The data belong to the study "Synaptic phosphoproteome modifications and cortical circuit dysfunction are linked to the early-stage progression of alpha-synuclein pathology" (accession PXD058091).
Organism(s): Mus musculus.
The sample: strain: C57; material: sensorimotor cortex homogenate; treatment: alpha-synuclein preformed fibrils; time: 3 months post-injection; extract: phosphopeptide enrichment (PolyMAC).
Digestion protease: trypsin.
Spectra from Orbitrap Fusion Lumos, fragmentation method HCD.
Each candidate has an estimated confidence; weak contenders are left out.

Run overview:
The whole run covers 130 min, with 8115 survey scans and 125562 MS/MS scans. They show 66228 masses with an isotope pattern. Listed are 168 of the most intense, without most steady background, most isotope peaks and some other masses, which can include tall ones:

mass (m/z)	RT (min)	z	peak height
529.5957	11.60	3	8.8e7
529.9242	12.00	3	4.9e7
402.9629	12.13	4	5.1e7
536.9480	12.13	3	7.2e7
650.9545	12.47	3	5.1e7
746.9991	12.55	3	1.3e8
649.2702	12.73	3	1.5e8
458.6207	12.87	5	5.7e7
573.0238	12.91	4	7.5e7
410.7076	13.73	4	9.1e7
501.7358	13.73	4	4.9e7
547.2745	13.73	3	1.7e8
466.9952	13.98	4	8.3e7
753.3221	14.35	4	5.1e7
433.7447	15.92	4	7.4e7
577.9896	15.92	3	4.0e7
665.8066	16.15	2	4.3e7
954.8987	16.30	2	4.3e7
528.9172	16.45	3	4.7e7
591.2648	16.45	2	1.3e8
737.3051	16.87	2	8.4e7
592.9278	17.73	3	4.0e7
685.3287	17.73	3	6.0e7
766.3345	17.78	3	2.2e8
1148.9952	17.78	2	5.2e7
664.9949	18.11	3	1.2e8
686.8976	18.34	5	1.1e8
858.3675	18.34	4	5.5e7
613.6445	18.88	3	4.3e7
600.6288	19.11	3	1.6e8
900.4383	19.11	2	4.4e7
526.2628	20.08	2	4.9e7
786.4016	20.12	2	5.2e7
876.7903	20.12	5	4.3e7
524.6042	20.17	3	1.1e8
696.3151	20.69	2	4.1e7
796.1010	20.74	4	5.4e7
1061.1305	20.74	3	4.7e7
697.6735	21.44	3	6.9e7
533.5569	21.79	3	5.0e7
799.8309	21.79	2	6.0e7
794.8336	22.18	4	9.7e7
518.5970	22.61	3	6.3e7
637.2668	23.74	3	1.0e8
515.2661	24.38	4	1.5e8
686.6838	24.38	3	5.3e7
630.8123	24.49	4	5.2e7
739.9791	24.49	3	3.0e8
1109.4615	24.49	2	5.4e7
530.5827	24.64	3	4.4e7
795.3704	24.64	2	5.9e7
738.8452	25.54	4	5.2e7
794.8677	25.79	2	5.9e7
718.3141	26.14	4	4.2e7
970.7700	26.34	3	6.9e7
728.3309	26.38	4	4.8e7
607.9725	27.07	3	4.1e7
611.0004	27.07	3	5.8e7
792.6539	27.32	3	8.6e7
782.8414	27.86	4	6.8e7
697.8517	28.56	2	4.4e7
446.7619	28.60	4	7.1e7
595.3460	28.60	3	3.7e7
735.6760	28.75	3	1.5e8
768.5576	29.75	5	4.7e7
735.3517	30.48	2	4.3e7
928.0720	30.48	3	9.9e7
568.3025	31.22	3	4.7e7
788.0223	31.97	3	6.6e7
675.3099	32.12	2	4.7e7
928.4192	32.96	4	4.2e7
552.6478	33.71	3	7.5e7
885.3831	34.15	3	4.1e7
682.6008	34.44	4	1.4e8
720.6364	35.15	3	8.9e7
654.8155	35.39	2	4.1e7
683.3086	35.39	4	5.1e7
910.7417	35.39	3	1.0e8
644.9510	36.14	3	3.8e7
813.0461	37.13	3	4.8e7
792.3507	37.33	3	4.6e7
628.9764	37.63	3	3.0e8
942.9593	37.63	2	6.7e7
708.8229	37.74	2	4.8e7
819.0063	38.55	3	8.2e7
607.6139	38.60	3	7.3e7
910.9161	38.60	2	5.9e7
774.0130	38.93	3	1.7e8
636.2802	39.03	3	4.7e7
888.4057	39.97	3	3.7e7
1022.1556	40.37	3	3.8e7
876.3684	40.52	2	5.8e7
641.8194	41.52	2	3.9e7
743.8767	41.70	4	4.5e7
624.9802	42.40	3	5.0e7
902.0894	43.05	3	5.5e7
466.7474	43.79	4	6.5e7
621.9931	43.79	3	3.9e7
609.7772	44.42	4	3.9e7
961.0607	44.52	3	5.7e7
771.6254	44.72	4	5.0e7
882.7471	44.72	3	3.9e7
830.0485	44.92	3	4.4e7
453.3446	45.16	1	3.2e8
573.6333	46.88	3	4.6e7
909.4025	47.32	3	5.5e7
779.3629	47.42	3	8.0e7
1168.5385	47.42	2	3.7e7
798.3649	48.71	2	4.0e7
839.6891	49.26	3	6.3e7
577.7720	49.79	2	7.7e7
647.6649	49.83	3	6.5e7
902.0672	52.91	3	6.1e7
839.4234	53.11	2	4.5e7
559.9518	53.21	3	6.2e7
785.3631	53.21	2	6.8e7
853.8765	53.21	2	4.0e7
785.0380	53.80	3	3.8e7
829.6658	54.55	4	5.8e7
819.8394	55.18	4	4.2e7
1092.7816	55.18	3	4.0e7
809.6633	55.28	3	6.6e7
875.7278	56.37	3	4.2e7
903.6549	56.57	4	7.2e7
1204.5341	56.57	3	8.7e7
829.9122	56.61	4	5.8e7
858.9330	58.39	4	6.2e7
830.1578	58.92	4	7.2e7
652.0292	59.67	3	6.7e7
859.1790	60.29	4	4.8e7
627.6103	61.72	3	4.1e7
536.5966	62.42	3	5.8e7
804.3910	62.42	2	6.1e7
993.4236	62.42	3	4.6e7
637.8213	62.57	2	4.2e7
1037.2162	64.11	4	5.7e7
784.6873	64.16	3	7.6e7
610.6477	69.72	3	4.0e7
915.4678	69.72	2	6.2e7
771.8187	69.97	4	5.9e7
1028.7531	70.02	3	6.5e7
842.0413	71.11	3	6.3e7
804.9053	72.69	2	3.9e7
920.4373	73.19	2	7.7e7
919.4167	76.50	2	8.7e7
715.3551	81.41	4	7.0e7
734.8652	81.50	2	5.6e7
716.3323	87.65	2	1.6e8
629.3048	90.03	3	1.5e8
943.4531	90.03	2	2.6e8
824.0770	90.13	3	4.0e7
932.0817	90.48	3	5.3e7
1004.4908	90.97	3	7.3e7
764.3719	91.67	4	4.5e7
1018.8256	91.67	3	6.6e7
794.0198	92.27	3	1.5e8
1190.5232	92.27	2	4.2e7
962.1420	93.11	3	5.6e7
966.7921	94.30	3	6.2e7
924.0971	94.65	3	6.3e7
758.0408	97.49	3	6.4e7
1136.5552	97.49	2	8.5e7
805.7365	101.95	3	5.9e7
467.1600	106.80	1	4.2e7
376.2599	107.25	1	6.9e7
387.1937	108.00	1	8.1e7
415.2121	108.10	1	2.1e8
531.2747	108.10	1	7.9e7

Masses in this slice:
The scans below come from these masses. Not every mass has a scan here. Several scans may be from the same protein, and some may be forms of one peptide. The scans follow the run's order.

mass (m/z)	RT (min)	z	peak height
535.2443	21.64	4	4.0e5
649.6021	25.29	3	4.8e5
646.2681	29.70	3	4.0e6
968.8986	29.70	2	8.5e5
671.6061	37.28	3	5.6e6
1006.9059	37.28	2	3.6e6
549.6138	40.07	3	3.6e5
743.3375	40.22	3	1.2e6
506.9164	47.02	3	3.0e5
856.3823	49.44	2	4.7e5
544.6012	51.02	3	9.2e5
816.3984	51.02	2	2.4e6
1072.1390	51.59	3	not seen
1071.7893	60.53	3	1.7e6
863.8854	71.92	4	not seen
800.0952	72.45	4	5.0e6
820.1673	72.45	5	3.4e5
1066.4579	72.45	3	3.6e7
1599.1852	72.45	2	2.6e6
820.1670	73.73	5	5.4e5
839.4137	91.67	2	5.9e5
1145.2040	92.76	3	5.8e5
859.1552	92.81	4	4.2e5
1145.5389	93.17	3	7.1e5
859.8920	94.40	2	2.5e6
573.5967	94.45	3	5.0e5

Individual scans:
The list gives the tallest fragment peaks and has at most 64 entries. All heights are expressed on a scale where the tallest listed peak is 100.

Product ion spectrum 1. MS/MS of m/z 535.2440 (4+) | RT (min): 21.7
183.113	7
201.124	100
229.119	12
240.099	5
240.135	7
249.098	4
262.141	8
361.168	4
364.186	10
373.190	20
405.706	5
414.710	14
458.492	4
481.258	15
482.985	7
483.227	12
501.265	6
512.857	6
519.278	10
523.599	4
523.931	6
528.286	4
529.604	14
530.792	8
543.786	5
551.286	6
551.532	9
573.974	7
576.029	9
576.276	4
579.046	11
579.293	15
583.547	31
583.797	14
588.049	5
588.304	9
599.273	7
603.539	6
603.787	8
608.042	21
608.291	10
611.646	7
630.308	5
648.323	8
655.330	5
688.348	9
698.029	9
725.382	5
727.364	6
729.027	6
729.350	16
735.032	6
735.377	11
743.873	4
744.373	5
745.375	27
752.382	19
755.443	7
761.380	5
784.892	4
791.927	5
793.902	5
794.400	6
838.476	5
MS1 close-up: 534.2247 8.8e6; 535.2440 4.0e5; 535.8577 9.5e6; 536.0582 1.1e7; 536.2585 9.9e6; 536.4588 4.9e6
Peptide: TAKDSDDDDDVTVTVDRDR (tentative)
Protein: Syntaxin-1A (Stx1a, O35526), if the peptide is right
Peaks accounted for: y8^2 (481.258) | y9^2 (530.792) | y10-H2O^2 (579.293) | y10^2 (588.304) | y6-NH3 (744.373) | y6 (761.380)

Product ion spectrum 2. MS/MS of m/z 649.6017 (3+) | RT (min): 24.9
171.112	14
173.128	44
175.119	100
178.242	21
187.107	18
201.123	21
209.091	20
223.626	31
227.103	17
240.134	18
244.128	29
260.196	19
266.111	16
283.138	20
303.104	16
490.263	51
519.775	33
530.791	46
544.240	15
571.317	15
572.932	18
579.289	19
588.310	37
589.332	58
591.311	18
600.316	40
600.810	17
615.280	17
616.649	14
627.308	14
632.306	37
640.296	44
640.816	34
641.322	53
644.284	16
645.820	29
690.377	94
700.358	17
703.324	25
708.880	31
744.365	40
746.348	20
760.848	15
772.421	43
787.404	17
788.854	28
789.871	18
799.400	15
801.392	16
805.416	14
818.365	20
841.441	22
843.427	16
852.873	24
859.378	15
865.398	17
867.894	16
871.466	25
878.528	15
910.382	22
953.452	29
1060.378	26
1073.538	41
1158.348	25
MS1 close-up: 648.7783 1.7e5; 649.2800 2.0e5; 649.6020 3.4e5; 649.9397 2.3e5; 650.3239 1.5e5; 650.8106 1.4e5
Peptide: TAKDS[+79.9663]DDDDDVTVTVDR (tentative); T[+79.9663]AKDSDDDDDVTVTVDR (tentative)
Protein: Syntaxin-1A (Stx1a, O35526)
Peaks accounted for under the best match: y1 (175.119) | y4 (490.263) | y5-H2O (571.317) | y5 (589.332) | y6 (690.377) | y7-NH3 (772.421) | b10-H3PO4 (1060.378) | b10 (1158.348)

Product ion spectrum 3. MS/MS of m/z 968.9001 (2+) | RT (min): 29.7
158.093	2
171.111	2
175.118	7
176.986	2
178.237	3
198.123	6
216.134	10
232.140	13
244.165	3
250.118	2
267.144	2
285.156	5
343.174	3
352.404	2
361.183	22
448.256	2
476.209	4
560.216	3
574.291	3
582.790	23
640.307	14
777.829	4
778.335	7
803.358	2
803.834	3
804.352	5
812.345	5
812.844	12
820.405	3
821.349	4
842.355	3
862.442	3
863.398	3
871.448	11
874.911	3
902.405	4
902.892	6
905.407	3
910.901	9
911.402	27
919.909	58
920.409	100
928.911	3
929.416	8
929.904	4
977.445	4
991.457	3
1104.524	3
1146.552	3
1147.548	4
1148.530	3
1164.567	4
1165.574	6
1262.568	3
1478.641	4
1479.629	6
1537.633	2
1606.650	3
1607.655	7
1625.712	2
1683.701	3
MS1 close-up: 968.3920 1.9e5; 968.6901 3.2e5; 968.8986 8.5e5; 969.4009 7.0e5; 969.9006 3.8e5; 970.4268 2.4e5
Peptide: SKS[+79.9663]C[+57.0215]DDGLNTFRDEGR (fairly confident)
Protein: Rho GTPase-activating protein 23 (Arhgap23, Q69ZH9)
Peaks accounted for: y1-NH3 (158.093) | int. GL (171.111) | y1 (175.118) | b2-H2O (198.123) | b2 (216.134) | y2 (232.140) | b3-H3PO4 (285.156) | y3-H2O (343.174) | y3 (361.183) | y4 (476.209) | b5-H3PO4 (560.216) | y10^2 (582.790) | y11^2 (640.307) | y13^2 (777.829) | y13^2 13C (778.335) | y14-H3PO4^2 (812.345) | y7-NH3 (863.398) | precursor-H3PO4^2 (919.909) | precursor-H3PO4^2 13C (920.409) | y8-NH3 (977.445) | y10-H2O (1146.552) | y10-NH3 (1147.548) | y10 (1164.567) | y10 13C (1165.574) | y11-NH3 (1262.568) | b13-H3PO4 (1478.641) | y13-NH3 (1537.633)

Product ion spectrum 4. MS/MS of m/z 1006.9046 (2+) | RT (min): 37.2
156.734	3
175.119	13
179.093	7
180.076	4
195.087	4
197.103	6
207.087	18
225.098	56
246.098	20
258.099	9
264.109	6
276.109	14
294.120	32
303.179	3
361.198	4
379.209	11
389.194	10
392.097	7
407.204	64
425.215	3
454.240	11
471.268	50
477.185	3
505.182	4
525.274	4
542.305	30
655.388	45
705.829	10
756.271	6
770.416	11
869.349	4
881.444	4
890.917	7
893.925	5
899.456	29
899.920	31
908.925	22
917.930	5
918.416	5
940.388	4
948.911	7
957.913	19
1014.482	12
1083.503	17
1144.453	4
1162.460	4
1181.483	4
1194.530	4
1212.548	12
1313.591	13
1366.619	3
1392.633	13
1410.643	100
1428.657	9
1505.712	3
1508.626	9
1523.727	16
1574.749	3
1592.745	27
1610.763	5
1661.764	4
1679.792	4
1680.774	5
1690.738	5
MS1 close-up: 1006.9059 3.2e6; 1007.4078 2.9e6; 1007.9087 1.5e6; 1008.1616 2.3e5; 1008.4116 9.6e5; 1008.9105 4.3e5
Peptide: HSS[+79.9663]LPTES[+79.9663]DEDIAPAQR (fairly confident); HS[+79.9663]SLPTES[+79.9663]DEDIAPAQR (doubtful)
Protein: AP-3 complex subunit delta-1 (Ap3d1, O54774)
Peaks accounted for under the best match: y1 (175.119) | a2 (197.103) | b2-H2O (207.087) | b2 (225.098) | b3-H3PO4 (294.120) | y2 (303.179) | b3 (392.097) | b4-H3PO4 (407.204) | y4-NH3 (454.240) | y4 (471.268) | a4 (477.185) | b4 (505.182) | y5-NH3 (525.274) | y5 (542.305) | y6 (655.388) | y13-H3PO4^2 (705.829) | y7 (770.416) | y8-H2O (881.444) | y8 (899.456) | precursor-H3PO4^2 (957.913) | y9 (1014.482) | y10-H3PO4 (1083.503) | y10 (1181.483) | y11-H3PO4 (1212.548) | y12-H3PO4 (1313.591) | y13-H3PO4 (1410.643) | y13 (1508.626) | y14-H3PO4 (1523.727) | y15-H3PO4 (1690.738)

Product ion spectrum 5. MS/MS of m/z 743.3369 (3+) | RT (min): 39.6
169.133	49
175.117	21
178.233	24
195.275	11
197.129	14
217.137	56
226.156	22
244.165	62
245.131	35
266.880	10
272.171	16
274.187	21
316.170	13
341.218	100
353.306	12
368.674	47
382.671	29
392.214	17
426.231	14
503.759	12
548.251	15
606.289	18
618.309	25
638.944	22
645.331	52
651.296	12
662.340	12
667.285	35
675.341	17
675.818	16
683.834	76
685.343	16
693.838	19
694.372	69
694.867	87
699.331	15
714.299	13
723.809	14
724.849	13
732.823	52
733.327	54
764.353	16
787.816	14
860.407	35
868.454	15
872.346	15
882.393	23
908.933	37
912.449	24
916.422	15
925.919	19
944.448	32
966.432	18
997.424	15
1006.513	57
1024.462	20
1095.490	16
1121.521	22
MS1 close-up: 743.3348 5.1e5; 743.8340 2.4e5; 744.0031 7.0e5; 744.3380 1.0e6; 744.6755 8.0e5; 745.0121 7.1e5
Peptide: GSSDGFIVPPNKDGAS[+79.9663]PEGTSK picked at isotope +1 (leaning)
Protein: Adhesion G protein-coupled receptor L3 (Adgrl3, Q80TS3), if the peptide is right
Peaks accounted for: y4 (392.214) | y6 (618.309) | y14-H3PO4^2 (683.834) | y14-H2O^2 (723.809) | y14^2 (732.823) | y14^2 13C (733.327) | b9 (860.407) | y17^2 (912.449) | b20^2 (997.424)

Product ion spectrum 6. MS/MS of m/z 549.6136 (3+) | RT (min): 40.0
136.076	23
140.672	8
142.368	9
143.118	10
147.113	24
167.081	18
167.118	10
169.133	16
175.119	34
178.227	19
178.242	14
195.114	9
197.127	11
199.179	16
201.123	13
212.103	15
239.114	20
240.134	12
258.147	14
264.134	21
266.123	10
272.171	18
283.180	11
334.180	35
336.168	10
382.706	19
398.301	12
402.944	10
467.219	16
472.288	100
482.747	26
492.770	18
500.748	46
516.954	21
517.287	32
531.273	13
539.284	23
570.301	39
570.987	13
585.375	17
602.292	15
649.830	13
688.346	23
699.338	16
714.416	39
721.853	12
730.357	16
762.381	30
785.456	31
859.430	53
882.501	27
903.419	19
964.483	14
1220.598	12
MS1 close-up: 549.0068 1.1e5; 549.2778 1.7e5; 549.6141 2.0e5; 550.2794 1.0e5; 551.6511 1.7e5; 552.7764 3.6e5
Peptide: KRSES[+79.9663]PPAELPSLR (fairly confident); KRS[+79.9663]ESPPAELPSLR (doubtful)
Protein: E3 ubiquitin-protein ligase TRIP12 (Trip12, G5E870)
Peaks accounted for under the best match: y1 (175.119) | b6-H3PO4^2 (334.180) | b7-H3PO4^2 (382.706) | b8^2 (467.219) | y4 (472.288) | b9-H3PO4^2 (482.747) | precursor-H3PO4^3 (516.954) | precursor-H3PO4^3 13C (517.287) | b10-H3PO4^2 (539.284) | b5-H3PO4 (570.301) | y5 (585.375) | y6 (714.416) | y7 (785.456) | y8 (882.501) | b9-H3PO4 (964.483)

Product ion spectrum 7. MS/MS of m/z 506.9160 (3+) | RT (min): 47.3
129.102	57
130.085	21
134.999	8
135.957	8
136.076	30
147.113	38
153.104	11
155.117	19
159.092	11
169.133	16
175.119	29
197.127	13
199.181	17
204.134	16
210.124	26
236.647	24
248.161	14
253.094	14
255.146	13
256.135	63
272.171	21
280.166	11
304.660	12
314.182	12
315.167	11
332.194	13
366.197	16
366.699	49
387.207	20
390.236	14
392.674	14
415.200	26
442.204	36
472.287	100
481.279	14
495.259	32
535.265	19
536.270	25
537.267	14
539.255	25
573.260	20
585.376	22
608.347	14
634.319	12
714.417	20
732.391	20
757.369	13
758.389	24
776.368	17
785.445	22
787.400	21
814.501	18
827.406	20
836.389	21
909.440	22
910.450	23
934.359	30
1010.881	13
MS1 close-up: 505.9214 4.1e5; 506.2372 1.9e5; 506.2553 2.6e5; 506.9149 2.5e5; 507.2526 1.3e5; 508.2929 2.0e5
Against scan 6, this peptide measures about 128.09 Da lighter. Shared peaks include that scan's y1, y4, y5, y6 and y7.
Peptide: RSES[+79.9663]PPAELPSLR (fairly confident); RS[+79.9663]ESPPAELPSLR (doubtful)
Protein: E3 ubiquitin-protein ligase TRIP12 (Trip12, G5E870)
Peaks accounted for under the best match: y1 (175.119) | y4^2 (236.647) | b4-H3PO4 (442.204) | y4 (472.287) | y9-H2O^2 (481.279) | b5-H3PO4 (539.255) | y5 (585.376) | y6 (714.417) | y7 (785.445) | b8-H3PO4 (836.389) | b8 (934.359)

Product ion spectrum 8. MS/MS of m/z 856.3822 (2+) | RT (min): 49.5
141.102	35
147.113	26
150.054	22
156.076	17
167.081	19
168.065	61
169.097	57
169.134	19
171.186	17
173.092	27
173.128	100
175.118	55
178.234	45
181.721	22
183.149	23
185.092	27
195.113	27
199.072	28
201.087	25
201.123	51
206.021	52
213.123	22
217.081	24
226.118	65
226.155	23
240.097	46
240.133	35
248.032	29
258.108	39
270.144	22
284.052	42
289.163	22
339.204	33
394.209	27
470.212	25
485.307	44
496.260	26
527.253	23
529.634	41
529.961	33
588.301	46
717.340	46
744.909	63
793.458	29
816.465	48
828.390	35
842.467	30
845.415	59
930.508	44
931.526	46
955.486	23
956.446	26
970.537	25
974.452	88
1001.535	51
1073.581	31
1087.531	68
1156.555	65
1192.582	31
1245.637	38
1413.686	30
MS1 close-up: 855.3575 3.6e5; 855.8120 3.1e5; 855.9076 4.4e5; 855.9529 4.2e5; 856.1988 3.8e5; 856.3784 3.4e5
Peptide: SIEQS[+79.9663]IEQEEGLNR (confident)
Protein: Syntaxin-1A (Stx1a, O35526)
Peaks accounted for: a2 (173.128) | y1 (175.118) | b2 (201.123) | y2 (289.163) | b5-H3PO4 (527.253) | y5 (588.301) | y6 (717.340) | y7-NH3 (828.390) | y7 (845.415) | y8-H2O (956.446) | y8 (974.452) | y9 (1087.531) | y10-H3PO4 (1156.555) | y12-H3PO4 (1413.686)

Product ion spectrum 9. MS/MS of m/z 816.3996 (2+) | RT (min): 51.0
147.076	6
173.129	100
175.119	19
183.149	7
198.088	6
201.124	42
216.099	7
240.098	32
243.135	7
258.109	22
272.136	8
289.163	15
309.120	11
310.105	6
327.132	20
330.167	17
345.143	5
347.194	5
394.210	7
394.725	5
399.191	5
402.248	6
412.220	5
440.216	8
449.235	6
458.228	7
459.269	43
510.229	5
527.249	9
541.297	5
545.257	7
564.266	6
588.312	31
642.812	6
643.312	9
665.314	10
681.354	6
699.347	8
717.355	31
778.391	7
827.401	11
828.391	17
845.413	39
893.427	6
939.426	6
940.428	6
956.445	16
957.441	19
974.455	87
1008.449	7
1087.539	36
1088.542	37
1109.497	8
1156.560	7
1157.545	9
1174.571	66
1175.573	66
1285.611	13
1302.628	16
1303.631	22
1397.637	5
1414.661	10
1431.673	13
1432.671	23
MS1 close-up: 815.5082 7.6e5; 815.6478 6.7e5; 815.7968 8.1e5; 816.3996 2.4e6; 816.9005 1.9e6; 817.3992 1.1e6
Against scan 8, this peptide measures about 79.97 Da lighter. Shared peaks include that scan's b2, y1, y2, y5, y6, y7, y8 and y9.
Peptide: SIEQSIEQEEGLNR (confident)
Protein: Syntaxin-1A (Stx1a, O35526)
Peaks accounted for: a2 (173.129) | y1 (175.119) | int. QS-H2O (198.088) | b2 (201.124) | int. QS (216.099) | int. EQ-H2O (240.098) | int. IE (243.135) | int. EQ (258.109) | y2-NH3 (272.136) | y2 (289.163) | int. EQS-H2O (327.132) | b3 (330.167) | int. EQS (345.143) | y3 (402.248) | b4-H2O (440.216) | b4 (458.228) | y4 (459.269) | b5-H2O (527.249) | b5 (545.257) | y5 (588.312) | y11-H2O^2 (642.812) | y11-NH3^2 (643.312) | y6-H2O (699.347) | y6 (717.355) | y7-H2O (827.401) | y7-NH3 (828.391) | y7 (845.413) | y8-H2O (956.445) | y8-H2O 13C (957.441) | y8 (974.455) | y9 (1087.539) | y9 13C (1088.542) | y10-H2O (1156.560) | y10-NH3 (1157.545) | y10 (1174.571) | y10 13C (1175.573) | y11-NH3 (1285.611) | y11 (1302.628) | y11 13C (1303.631) | y12 (1431.673)

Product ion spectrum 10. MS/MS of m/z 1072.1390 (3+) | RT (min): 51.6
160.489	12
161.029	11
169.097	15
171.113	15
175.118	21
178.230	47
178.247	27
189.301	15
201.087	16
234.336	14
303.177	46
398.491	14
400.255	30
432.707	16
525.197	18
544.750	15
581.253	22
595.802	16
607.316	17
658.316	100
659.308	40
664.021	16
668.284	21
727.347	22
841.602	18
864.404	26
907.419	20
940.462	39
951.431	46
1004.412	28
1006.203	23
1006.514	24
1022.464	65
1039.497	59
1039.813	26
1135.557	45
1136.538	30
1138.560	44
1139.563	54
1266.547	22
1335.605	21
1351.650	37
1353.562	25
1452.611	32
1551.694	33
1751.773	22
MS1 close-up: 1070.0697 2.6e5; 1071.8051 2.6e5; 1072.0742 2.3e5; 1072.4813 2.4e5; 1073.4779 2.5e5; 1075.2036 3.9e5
Peptide: EDSTTFANREDSVVAETQLASHS[+79.9663]PEEQR picked at isotope +1 (fairly confident)
Protein: LIM domain only 7 (Lmo7, A0AAQ4VMW3)
Peaks accounted for: int. VA (171.113) | y1 (175.118) | int. AE (201.087) | y2 (303.177) | y7-H3PO4^2 (432.707) | y8^2 (525.197) | y5 (658.316) | b12-H2O^2 (668.284) | y6-H3PO4 (727.347) | y7-H3PO4 (864.404) | y8-H3PO4 (951.431) | b9 (1022.464) | y10-H3PO4 (1135.557) | b11 (1266.547) | b12 (1353.562) | b13 (1452.611) | b14 (1551.694) | b16 (1751.773)

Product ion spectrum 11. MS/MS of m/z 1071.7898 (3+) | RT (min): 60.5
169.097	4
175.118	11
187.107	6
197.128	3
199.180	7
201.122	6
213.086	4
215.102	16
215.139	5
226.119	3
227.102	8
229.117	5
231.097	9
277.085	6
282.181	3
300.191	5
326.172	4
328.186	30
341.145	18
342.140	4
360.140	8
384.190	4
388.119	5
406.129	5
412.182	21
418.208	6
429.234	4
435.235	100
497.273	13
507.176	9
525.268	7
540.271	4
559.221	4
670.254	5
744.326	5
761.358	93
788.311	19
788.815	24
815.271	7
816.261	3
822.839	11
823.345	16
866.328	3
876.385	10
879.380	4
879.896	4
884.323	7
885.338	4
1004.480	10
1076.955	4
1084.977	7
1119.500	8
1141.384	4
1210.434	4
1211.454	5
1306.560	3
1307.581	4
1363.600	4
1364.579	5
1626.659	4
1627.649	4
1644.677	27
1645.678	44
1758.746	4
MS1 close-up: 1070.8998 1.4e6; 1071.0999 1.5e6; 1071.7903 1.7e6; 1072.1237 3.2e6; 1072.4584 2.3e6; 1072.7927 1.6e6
Peptide: VDIITEEM[+15.9949]PENALPS[+79.9663]DEDDKDPNDPYR (fairly confident)
Protein: AP-3 complex subunit delta-1 (Ap3d1, O54774)
Peaks accounted for: y1 (175.118) | a2 (187.107) | int. IT-H2O (197.128) | int. DI-CO (201.122) | int. DP (213.086) | b2 (215.102) | int. IT (215.139) | int. PE (227.102) | int. DI (229.117) | int. TE (231.097) | int. EM[+15.9949] (277.085) | int. ALP (282.181) | a3 (300.191) | b3 (328.186) | int. PEN (341.145) | int. TEE (360.140) | int. EEM[+15.9949]-H2O (388.119) | int. EEM[+15.9949] (406.129) | int. PENA (412.182) | y3-NH3 (418.208) | y3 (435.235) | int. TEEM[+15.9949] (507.176) | int. PENAL (525.268) | y6-NH3 (744.326) | y6 (761.358) | y14-H3PO4^2 (822.839) | y14-H3PO4^2 13C (823.345) | y7 (876.385) | y15-H3PO4^2 (879.380) | y8 (1004.480) | y19-H3PO4^2 (1084.977) | y9 (1119.500) | y14-H3PO4 (1644.677) | y14-H3PO4 13C (1645.678)

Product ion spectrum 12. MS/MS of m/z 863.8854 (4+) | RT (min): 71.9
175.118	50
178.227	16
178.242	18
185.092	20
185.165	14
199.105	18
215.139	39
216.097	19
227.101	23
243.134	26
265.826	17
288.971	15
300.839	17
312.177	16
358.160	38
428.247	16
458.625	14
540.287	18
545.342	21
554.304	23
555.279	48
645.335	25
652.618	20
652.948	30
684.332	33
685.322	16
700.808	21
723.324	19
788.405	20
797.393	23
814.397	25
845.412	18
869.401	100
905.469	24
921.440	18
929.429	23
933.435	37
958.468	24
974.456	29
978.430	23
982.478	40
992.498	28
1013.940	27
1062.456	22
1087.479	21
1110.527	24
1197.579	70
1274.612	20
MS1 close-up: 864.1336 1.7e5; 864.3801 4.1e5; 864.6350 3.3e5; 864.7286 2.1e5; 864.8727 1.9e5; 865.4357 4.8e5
Peptide: LEDVTTHHPWPC[+57.0215]S[+79.9663]TSQDALSQLGQEGWHR (doubtful); LEDVTTHHPWPC[+57.0215]STS[+79.9663]QDALSQLGQEGWHR (doubtful); LEDVTTHHPWPC[+57.0215]ST[+79.9663]SQDALSQLGQEGWHR (doubtful); LEDVTT[+79.9663]HHPWPC[+57.0215]STSQDALSQLGQEGWHR (doubtful)
Protein: Rho GTPase-activating protein 23 (Arhgap23, Q69ZH9), if the peptide is right
Peaks accounted for under the best match: y1 (175.118) | a2 (215.139) | int. SQ (216.097) | b2 (243.134) | y2 (312.177) | b3 (358.160) | y4 (555.279) | b16^3 (652.948) | y5 (684.332) | y7 (869.401) | b8 (933.435) | y8 (982.478) | y9 (1110.527) | y10 (1197.579)

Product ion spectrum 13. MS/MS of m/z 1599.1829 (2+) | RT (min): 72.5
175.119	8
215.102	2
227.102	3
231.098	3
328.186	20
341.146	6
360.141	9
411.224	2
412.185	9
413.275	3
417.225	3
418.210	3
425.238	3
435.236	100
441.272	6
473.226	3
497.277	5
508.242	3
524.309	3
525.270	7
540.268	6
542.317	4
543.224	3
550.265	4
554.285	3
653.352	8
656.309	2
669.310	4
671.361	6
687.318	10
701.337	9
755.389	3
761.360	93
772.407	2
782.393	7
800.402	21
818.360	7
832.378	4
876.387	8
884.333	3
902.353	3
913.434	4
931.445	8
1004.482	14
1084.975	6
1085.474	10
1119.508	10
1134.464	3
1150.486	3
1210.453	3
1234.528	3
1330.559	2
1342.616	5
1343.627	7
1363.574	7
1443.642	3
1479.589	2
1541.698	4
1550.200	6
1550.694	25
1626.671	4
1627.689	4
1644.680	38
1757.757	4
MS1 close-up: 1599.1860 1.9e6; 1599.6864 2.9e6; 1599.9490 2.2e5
Compared with scan 11, the neutral mass is about 16.00 Da lighter. The peaks in common include that scan's b2, b3, y1, y3, y6, y7, y8 and y9.
Peptide: VDIITEEMPENALPS[+79.9663]DEDDKDPNDPYR (confident)
Protein: AP-3 complex subunit delta-1 (Ap3d1, O54774)
Peaks accounted for: y1 (175.119) | b2 (215.102) | int. PE (227.102) | int. TE (231.098) | b3 (328.186) | int. PEN (341.146) | int. TEE (360.141) | int. PENA (412.185) | a4 (413.275) | y3-H2O (417.225) | y3-NH3 (418.210) | y3 (435.236) | b4 (441.272) | int. ITEE (473.226) | b5-H2O (524.309) | int. PENAL (525.270) | b5 (542.317) | y4 (550.265) | b6-H2O (653.352) | b6 (671.361) | y6 (761.360) | a7 (772.407) | b7-H2O (782.393) | b7 (800.402) | y7 (876.387) | b8-H2O (913.434) | b8 (931.445) | y8 (1004.482) | y19-H3PO4^2 (1084.975) | y19-H3PO4^2 13C (1085.474) | y9 (1119.508) | y20-H3PO4^2 (1150.486) | y10 (1234.528) | b12 (1342.616) | b12 13C (1343.627) | y11 (1363.574) | precursor-H3PO4^2 (1550.200) | y14-H3PO4 (1644.680) | y15-H3PO4 (1757.757)

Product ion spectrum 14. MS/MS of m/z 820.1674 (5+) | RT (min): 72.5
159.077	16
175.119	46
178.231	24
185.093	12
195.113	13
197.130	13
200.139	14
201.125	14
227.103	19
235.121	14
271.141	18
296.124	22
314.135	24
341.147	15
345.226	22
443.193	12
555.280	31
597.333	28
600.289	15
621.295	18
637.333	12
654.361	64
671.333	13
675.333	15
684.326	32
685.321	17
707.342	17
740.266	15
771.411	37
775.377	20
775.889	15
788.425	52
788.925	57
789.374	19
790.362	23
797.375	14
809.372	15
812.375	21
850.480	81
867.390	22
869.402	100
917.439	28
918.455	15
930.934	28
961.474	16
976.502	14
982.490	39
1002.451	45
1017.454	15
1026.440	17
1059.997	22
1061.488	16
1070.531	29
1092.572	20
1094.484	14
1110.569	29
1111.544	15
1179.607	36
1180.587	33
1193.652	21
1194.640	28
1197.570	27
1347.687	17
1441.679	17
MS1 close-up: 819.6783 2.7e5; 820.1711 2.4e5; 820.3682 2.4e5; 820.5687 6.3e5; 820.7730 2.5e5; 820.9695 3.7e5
Peptide: SASQDRLEDVTTHHPWPC[+57.0215]S[+79.9663]TSQDALSQLGQEGWHR (doubtful); SASQDRLEDVTTHHPWPC[+57.0215]STS[+79.9663]QDALSQLGQEGWHR (doubtful); SASQDRLEDVTTHHPWPC[+57.0215]ST[+79.9663]SQDALSQLGQEGWHR (doubtful)
Protein: Rho GTPase-activating protein 23 (Arhgap23, Q69ZH9)
Peaks accounted for under the best match: b2 (159.077) | y1 (175.119) | y4 (555.280) | y5 (684.326) | b14^2 (789.374) | y6 (812.375) | y7 (869.402) | b16^2 (930.934) | y8 (982.490) | b9 (1002.451) | y10 (1197.570)

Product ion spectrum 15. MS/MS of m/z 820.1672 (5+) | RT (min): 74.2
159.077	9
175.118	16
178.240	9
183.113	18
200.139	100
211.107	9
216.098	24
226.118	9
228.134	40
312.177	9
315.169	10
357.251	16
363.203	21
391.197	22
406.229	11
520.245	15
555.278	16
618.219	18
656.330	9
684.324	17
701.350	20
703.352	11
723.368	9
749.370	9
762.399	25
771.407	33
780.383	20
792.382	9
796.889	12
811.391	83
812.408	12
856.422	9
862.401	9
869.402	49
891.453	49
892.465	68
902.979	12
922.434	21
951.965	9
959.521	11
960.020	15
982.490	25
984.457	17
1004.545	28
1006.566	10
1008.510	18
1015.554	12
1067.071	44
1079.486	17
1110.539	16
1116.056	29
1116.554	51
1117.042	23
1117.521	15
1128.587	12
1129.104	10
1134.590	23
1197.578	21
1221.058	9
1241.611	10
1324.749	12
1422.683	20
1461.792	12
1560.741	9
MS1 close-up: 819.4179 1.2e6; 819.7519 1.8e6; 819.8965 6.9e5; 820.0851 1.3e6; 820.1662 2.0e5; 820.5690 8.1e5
Peptide: SAS[+79.9663]QDRLEDVTTHHPWPC[+57.0215]STSQDALSQLGQEGWHR (tentative); S[+79.9663]ASQDRLEDVTTHHPWPC[+57.0215]STSQDALSQLGQEGWHR (doubtful); SASQDRLEDVT[+79.9663]THHPWPC[+57.0215]STSQDALSQLGQEGWHR (doubtful)
Protein: Rho GTPase-activating protein 23 (Arhgap23, Q69ZH9), if the peptide is right
Peaks accounted for under the best match: b2 (159.077) | y1 (175.118) | y2 (312.177) | y4 (555.278) | y5 (684.324) | y15^2 (856.422) | y7 (869.402) | y8 (982.490) | b9-H3PO4 (984.457) | y9 (1110.539) | y10 (1197.578) | b13-H3PO4 (1422.683)

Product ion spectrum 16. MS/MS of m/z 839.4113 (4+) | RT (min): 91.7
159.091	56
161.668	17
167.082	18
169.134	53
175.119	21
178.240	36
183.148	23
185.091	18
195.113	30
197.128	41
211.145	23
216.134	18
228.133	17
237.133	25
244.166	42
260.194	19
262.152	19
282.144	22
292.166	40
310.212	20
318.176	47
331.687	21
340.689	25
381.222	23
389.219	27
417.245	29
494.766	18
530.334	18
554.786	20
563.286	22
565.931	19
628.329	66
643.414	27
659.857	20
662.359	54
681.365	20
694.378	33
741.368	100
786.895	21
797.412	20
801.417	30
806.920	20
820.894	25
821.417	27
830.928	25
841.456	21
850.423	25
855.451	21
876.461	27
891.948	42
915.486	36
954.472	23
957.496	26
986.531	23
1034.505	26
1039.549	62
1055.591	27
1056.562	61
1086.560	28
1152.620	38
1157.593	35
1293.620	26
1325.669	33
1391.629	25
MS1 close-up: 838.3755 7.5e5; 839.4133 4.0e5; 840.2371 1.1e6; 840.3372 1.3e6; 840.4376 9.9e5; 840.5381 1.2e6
Peptide: HVPASAVVS[+79.9663]SAMNSAPVLGTSPSSPTFTFALSR picked at isotope +1 (tentative); HVPASAVVSS[+79.9663]AMNSAPVLGTSPSSPTFTFALSR picked at isotope +1 (doubtful); HVPASAVVS[+79.9663]SAMN[+0.9840]SAPVLGTSPSSPTFTFALSR (doubtful)
Protein: Rho GTPase-activating protein 23 (Arhgap23, Q69ZH9)
Peaks accounted for under the best match: y1 (175.119) | b2 (237.133) | y2 (262.152) | int. PVL (310.212) | b7^2 (331.687) | b8^2 (381.222) | b11-H3PO4^2 (494.766) | y10-H2O^2 (554.786) | b6 (563.286) | b7 (662.359) | y6 (694.378) | y14-NH3^2 (741.368) | y7 (841.456) | y9 (1039.549) | b25-H3PO4^2 (1157.593)

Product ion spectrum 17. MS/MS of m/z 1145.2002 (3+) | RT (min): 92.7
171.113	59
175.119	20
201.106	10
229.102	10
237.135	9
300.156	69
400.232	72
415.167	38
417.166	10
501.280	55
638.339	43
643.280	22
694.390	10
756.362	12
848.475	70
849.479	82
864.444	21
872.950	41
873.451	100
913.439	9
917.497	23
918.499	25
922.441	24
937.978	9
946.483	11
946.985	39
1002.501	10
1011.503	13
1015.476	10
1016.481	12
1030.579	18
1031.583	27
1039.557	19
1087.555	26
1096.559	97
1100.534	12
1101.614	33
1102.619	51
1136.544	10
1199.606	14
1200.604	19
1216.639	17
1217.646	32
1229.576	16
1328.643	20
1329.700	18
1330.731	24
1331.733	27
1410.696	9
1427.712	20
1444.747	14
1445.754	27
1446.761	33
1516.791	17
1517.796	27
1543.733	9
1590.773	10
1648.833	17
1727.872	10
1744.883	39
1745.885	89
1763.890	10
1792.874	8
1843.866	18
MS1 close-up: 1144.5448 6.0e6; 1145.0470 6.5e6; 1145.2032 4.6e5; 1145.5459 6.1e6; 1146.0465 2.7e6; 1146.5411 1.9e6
Peptide: no peptide assigned
Seems to contain ions of: WGEAGAEYVVESTGVFTTMEK (2+), giving y6 (756.362) | y10 (1100.534) | y11 (1229.576) | y12 (1328.643) | y13 (1427.712) | y14 (1590.773)

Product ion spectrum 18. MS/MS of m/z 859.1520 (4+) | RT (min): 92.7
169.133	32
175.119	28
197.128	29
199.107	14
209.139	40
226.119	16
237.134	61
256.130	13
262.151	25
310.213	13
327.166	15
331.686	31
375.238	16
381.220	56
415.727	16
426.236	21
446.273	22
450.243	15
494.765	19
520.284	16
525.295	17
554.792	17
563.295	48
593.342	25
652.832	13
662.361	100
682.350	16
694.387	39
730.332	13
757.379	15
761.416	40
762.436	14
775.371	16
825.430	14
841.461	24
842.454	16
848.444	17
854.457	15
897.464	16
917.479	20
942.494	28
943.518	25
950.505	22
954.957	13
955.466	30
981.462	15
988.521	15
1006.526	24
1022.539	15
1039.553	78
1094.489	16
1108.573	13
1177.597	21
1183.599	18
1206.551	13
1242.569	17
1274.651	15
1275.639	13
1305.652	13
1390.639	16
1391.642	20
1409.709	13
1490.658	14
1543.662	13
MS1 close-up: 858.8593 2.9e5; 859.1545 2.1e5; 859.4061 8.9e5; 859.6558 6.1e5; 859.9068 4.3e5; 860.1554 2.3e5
Peptide: HVPASAVVSSAMNSAPVLGTS[+79.9663]PSS[+79.9663]PTFTFALSR (leaning); HVPASAVVS[+79.9663]SAMNSAPVLGTSPSS[+79.9663]PTFTFALSR (doubtful); HVPASAVVSSAMNS[+79.9663]APVLGTSPSS[+79.9663]PTFTFALSR (doubtful)
Protein: Rho GTPase-activating protein 23 (Arhgap23, Q69ZH9)
Peaks accounted for under the best match: int. VP-CO (169.133) | y1 (175.119) | int. VP (197.128) | int. PT (199.107) | a2 (209.139) | b2 (237.134) | int. PAS (256.130) | y2 (262.151) | int. PVL (310.213) | int. PASA (327.166) | b7^2 (331.686) | y3 (375.238) | b8^2 (381.220) | b9-H2O^2 (415.727) | int. PASAV (426.236) | y4 (446.273) | b11-H2O^2 (494.765) | y9^2 (520.284) | y10-H3PO4^2 (554.792) | b6 (563.295) | y5 (593.342) | b7 (662.361) | y6 (694.387) | y13-H3PO4^2 (730.332) | b8 (761.416) | y7 (841.461) | b10-H2O (917.479) | y8 (942.494) | b11-H2O (988.521) | b11 (1006.526) | y9-NH3 (1022.539) | y9 (1039.553) | y10-H3PO4 (1108.573) | y10 (1206.551) | y12 (1390.639) | y12 13C (1391.642) | b15 (1409.709)

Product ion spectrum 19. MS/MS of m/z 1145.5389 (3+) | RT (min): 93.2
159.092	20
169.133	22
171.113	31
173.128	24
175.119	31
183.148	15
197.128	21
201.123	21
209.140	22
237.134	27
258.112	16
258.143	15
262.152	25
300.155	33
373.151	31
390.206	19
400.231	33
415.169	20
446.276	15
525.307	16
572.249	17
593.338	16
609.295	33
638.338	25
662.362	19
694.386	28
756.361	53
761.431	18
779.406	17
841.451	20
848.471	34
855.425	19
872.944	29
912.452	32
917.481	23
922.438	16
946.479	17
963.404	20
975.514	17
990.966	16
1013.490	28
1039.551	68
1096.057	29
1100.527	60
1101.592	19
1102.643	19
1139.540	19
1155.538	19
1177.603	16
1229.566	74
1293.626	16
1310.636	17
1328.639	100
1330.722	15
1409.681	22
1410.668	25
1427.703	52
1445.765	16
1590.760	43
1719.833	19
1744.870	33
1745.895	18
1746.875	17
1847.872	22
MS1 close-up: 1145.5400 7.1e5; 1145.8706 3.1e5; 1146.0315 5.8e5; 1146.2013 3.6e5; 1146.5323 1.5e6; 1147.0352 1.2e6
Peptide: HVPASAVVSSAMNSAPVLGTS[+79.9663]PSS[+79.9663]PTFTFALSR picked at isotope +1 (tentative); HVPASAVVSSAMNSAPVLGT[+79.9663]SPSS[+79.9663]PTFTFALSR picked at isotope +1 (doubtful); HVPASAVVSSAMNSAPVLGT[+79.9663]S[+79.9663]PSSPTFTFALSR picked at isotope +1 (doubtful); HVPASAVVSSAMNSAPVLGTS[+79.9663]PS[+79.9663]SPTFTFALSR picked at isotope +1 (doubtful)
Protein: Rho GTPase-activating protein 23 (Arhgap23, Q69ZH9), if the peptide is right
Peaks accounted for under the best match: y1 (175.119) | a2 (209.140) | b2 (237.134) | int. SAV (258.143) | y2 (262.152) | y4 (446.276) | int. PASAVV (525.307) | y5 (593.338) | b7 (662.362) | y6 (694.386) | b8 (761.431) | y7 (841.451) | b9 (848.471) | b10-H2O (917.481) | b21-H2O^2 (1013.490) | y9 (1039.551) | precursor-NH3^3 (1139.540) | b15 (1409.681)

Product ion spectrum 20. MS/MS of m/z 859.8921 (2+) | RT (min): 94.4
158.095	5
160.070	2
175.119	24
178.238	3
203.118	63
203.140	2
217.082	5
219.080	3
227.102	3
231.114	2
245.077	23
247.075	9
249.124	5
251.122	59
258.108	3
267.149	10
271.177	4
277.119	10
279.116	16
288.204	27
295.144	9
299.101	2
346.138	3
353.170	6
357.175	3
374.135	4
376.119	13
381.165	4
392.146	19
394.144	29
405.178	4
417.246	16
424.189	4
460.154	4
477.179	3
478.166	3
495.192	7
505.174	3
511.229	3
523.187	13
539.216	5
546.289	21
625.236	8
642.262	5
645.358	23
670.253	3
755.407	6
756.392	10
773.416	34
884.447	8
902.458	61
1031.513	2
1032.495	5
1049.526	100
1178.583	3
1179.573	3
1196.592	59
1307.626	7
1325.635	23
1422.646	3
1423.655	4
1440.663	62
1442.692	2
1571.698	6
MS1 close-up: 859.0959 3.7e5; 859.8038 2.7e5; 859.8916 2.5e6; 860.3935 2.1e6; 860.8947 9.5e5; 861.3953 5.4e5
Peptide: FMDEFFEQVEEIR (confident)
Protein: Syntaxin-1A (Stx1a, O35526) (or a close relative)
Peaks accounted for: y1-NH3 (158.095) | y1 (175.119) | int. DE-CO (217.082) | int. MD-CO (219.080) | int. DE (245.077) | int. MD (247.075) | int. EF-CO (249.124) | a2 (251.122) | int. EQ (258.108) | int. FF-CO (267.149) | y2-NH3 (271.177) | int. EF (277.119) | b2 (279.116) | y2 (288.204) | int. FF (295.144) | int. EQV (357.175) | int. DEF-H2O (374.135) | int. MDE (376.119) | int. DEF (392.146) | b3 (394.144) | int. FEQ (405.178) | y3 (417.246) | int. EFF (424.189) | a4 (495.192) | b4-H2O (505.174) | b4 (523.187) | int. DEFF (539.216) | y4 (546.289) | a5 (642.262) | y5 (645.358) | b5 (670.253) | y6-H2O (755.407) | y6-NH3 (756.392) | y6 (773.416) | y7-H2O (884.447) | y7 (902.458) | y8-H2O (1031.513) | y8-NH3 (1032.495) | y8 (1049.526) | y9-H2O (1178.583) | y9-NH3 (1179.573) | y9 (1196.592) | y10-H2O (1307.626) | y10 (1325.635) | y11-H2O (1422.646) | y11-H2O 13C (1423.655) | y11 (1440.663) | y12 (1571.698)

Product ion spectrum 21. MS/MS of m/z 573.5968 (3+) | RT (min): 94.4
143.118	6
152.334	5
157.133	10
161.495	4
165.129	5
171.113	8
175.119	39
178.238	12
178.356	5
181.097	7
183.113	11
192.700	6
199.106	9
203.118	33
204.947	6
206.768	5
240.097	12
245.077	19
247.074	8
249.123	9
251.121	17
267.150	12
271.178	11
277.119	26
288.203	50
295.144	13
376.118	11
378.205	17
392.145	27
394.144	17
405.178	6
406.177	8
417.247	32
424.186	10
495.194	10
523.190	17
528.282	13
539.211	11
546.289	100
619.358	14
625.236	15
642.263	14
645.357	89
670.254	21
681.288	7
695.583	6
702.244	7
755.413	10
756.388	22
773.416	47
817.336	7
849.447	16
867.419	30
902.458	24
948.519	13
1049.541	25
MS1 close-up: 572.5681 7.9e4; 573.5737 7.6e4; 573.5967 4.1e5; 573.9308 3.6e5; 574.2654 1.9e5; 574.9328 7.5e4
Same neutral mass as scan 20, in a different charge state and at about the same time. The peaks in common include that scan's b5, y1, y2, y3, y4, y5, y6 and y7.
Peptide: FMDEFFEQVEEIR (confident)
Protein: Syntaxin-1A (Stx1a, O35526) (or a close relative)
Peaks accounted for: y1 (175.119) | int. DE (245.077) | int. MD (247.074) | int. EF-CO (249.123) | a2 (251.121) | int. FF-CO (267.150) | y2-NH3 (271.178) | int. EF (277.119) | y2 (288.203) | int. FF (295.144) | int. MDE (376.118) | y6-H2O^2 (378.205) | int. DEF (392.145) | b3 (394.144) | int. FEQ (405.178) | int. EFF-H2O (406.177) | y3 (417.247) | int. EFF (424.186) | a4 (495.194) | b4 (523.190) | y4-H2O (528.282) | int. DEFF (539.211) | y4 (546.289) | a5 (642.263) | y5 (645.357) | b5 (670.254) | y6-NH3 (756.388) | y6 (773.416) | y7 (902.458)

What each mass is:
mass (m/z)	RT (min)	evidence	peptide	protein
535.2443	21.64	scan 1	TAKDSDDDDDVTVTVDRDR (uncertain)	Stx1a, if the peptide is right
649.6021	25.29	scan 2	TAKDS[+79.9663]DDDDDVTVTVDR (site uncertain)	Stx1a
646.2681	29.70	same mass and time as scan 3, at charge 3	SKS[+79.9663]C[+57.0215]DDGLNTFRDEGR	Arhgap23
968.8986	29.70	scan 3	SKS[+79.9663]C[+57.0215]DDGLNTFRDEGR	Arhgap23
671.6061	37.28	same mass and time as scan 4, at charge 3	HSS[+79.9663]LPTES[+79.9663]DEDIAPAQR (site uncertain)	Ap3d1
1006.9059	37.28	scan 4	HSS[+79.9663]LPTES[+79.9663]DEDIAPAQR (site uncertain)	Ap3d1
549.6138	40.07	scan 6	KRSES[+79.9663]PPAELPSLR (site uncertain)	Trip12
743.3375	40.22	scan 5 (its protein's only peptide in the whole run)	GSSDGFIVPPNKDGAS[+79.9663]PEGTSK picked at isotope +1 (uncertain)	Adgrl3, if the peptide is right (rests on one peptide)
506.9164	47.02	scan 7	RSES[+79.9663]PPAELPSLR (site uncertain)	Trip12
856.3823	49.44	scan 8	SIEQS[+79.9663]IEQEEGLNR	Stx1a
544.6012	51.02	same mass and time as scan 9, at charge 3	SIEQSIEQEEGLNR	Stx1a
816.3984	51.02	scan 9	SIEQSIEQEEGLNR	Stx1a
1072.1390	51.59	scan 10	EDSTTFANREDSVVAETQLASHS[+79.9663]PEEQR picked at isotope +1	Lmo7
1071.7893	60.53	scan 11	VDIITEEM[+15.9949]PENALPS[+79.9663]DEDDKDPNDPYR	Ap3d1
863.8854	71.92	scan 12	LEDVTTHHPWPC[+57.0215]S[+79.9663]TSQDALSQLGQEGWHR (only a guess)	Arhgap23, if the peptide is right
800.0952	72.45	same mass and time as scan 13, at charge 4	VDIITEEMPENALPS[+79.9663]DEDDKDPNDPYR	Ap3d1
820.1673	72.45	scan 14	SASQDRLEDVTTHHPWPC[+57.0215]S[+79.9663]TSQDALSQLGQEGWHR (site uncertain)	Arhgap23
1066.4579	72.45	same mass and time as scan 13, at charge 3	VDIITEEMPENALPS[+79.9663]DEDDKDPNDPYR	Ap3d1
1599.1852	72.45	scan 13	VDIITEEMPENALPS[+79.9663]DEDDKDPNDPYR	Ap3d1
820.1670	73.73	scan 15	SAS[+79.9663]QDRLEDVTTHHPWPC[+57.0215]STSQDALSQLGQEGWHR (uncertain)	Arhgap23, if the peptide is right
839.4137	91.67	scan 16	HVPASAVVS[+79.9663]SAMNSAPVLGTSPSSPTFTFALSR picked at isotope +1 (modification uncertain)	Arhgap23
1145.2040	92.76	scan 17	unassigned	-
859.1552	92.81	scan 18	HVPASAVVSSAMNSAPVLGTS[+79.9663]PSS[+79.9663]PTFTFALSR (site uncertain)	Arhgap23
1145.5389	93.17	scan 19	HVPASAVVSSAMNSAPVLGTS[+79.9663]PSS[+79.9663]PTFTFALSR picked at isotope +1 (only a guess)	Arhgap23, if the peptide is right
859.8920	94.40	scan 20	FMDEFFEQVEEIR	Stx1a (or a close relative)
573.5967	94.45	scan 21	FMDEFFEQVEEIR	Stx1a (or a close relative)

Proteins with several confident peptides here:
- Scans 2, 8, 9, 20 and 21: 3 peptides of Syntaxin-1A (Stx1a, O35526). These scans cover residues 10-26, 29-41 and 95-108 of its 288 residues. 1 of the peptides could also come from a close relative. Scan 1 may belong here too.
- Scans 3, 14, 16 and 18: 3 peptides of Rho GTPase-activating protein 23 (Arhgap23, Q69ZH9). These scans cover residues 314-348, 559-591 and 617-632 of its 1483 residues. Scans 12, 15 and 19 may belong here too.
- Scans 4, 11 and 13: 2 peptides of AP-3 complex subunit delta-1 (Ap3d1, O54774). These scans cover residues 753-796 of its 1199 residues.
- Scans 6 and 7: 2 peptides of E3 ubiquitin-protein ligase TRIP12 (Trip12, G5E870). These scans cover residues 308-321 of its 2025 residues.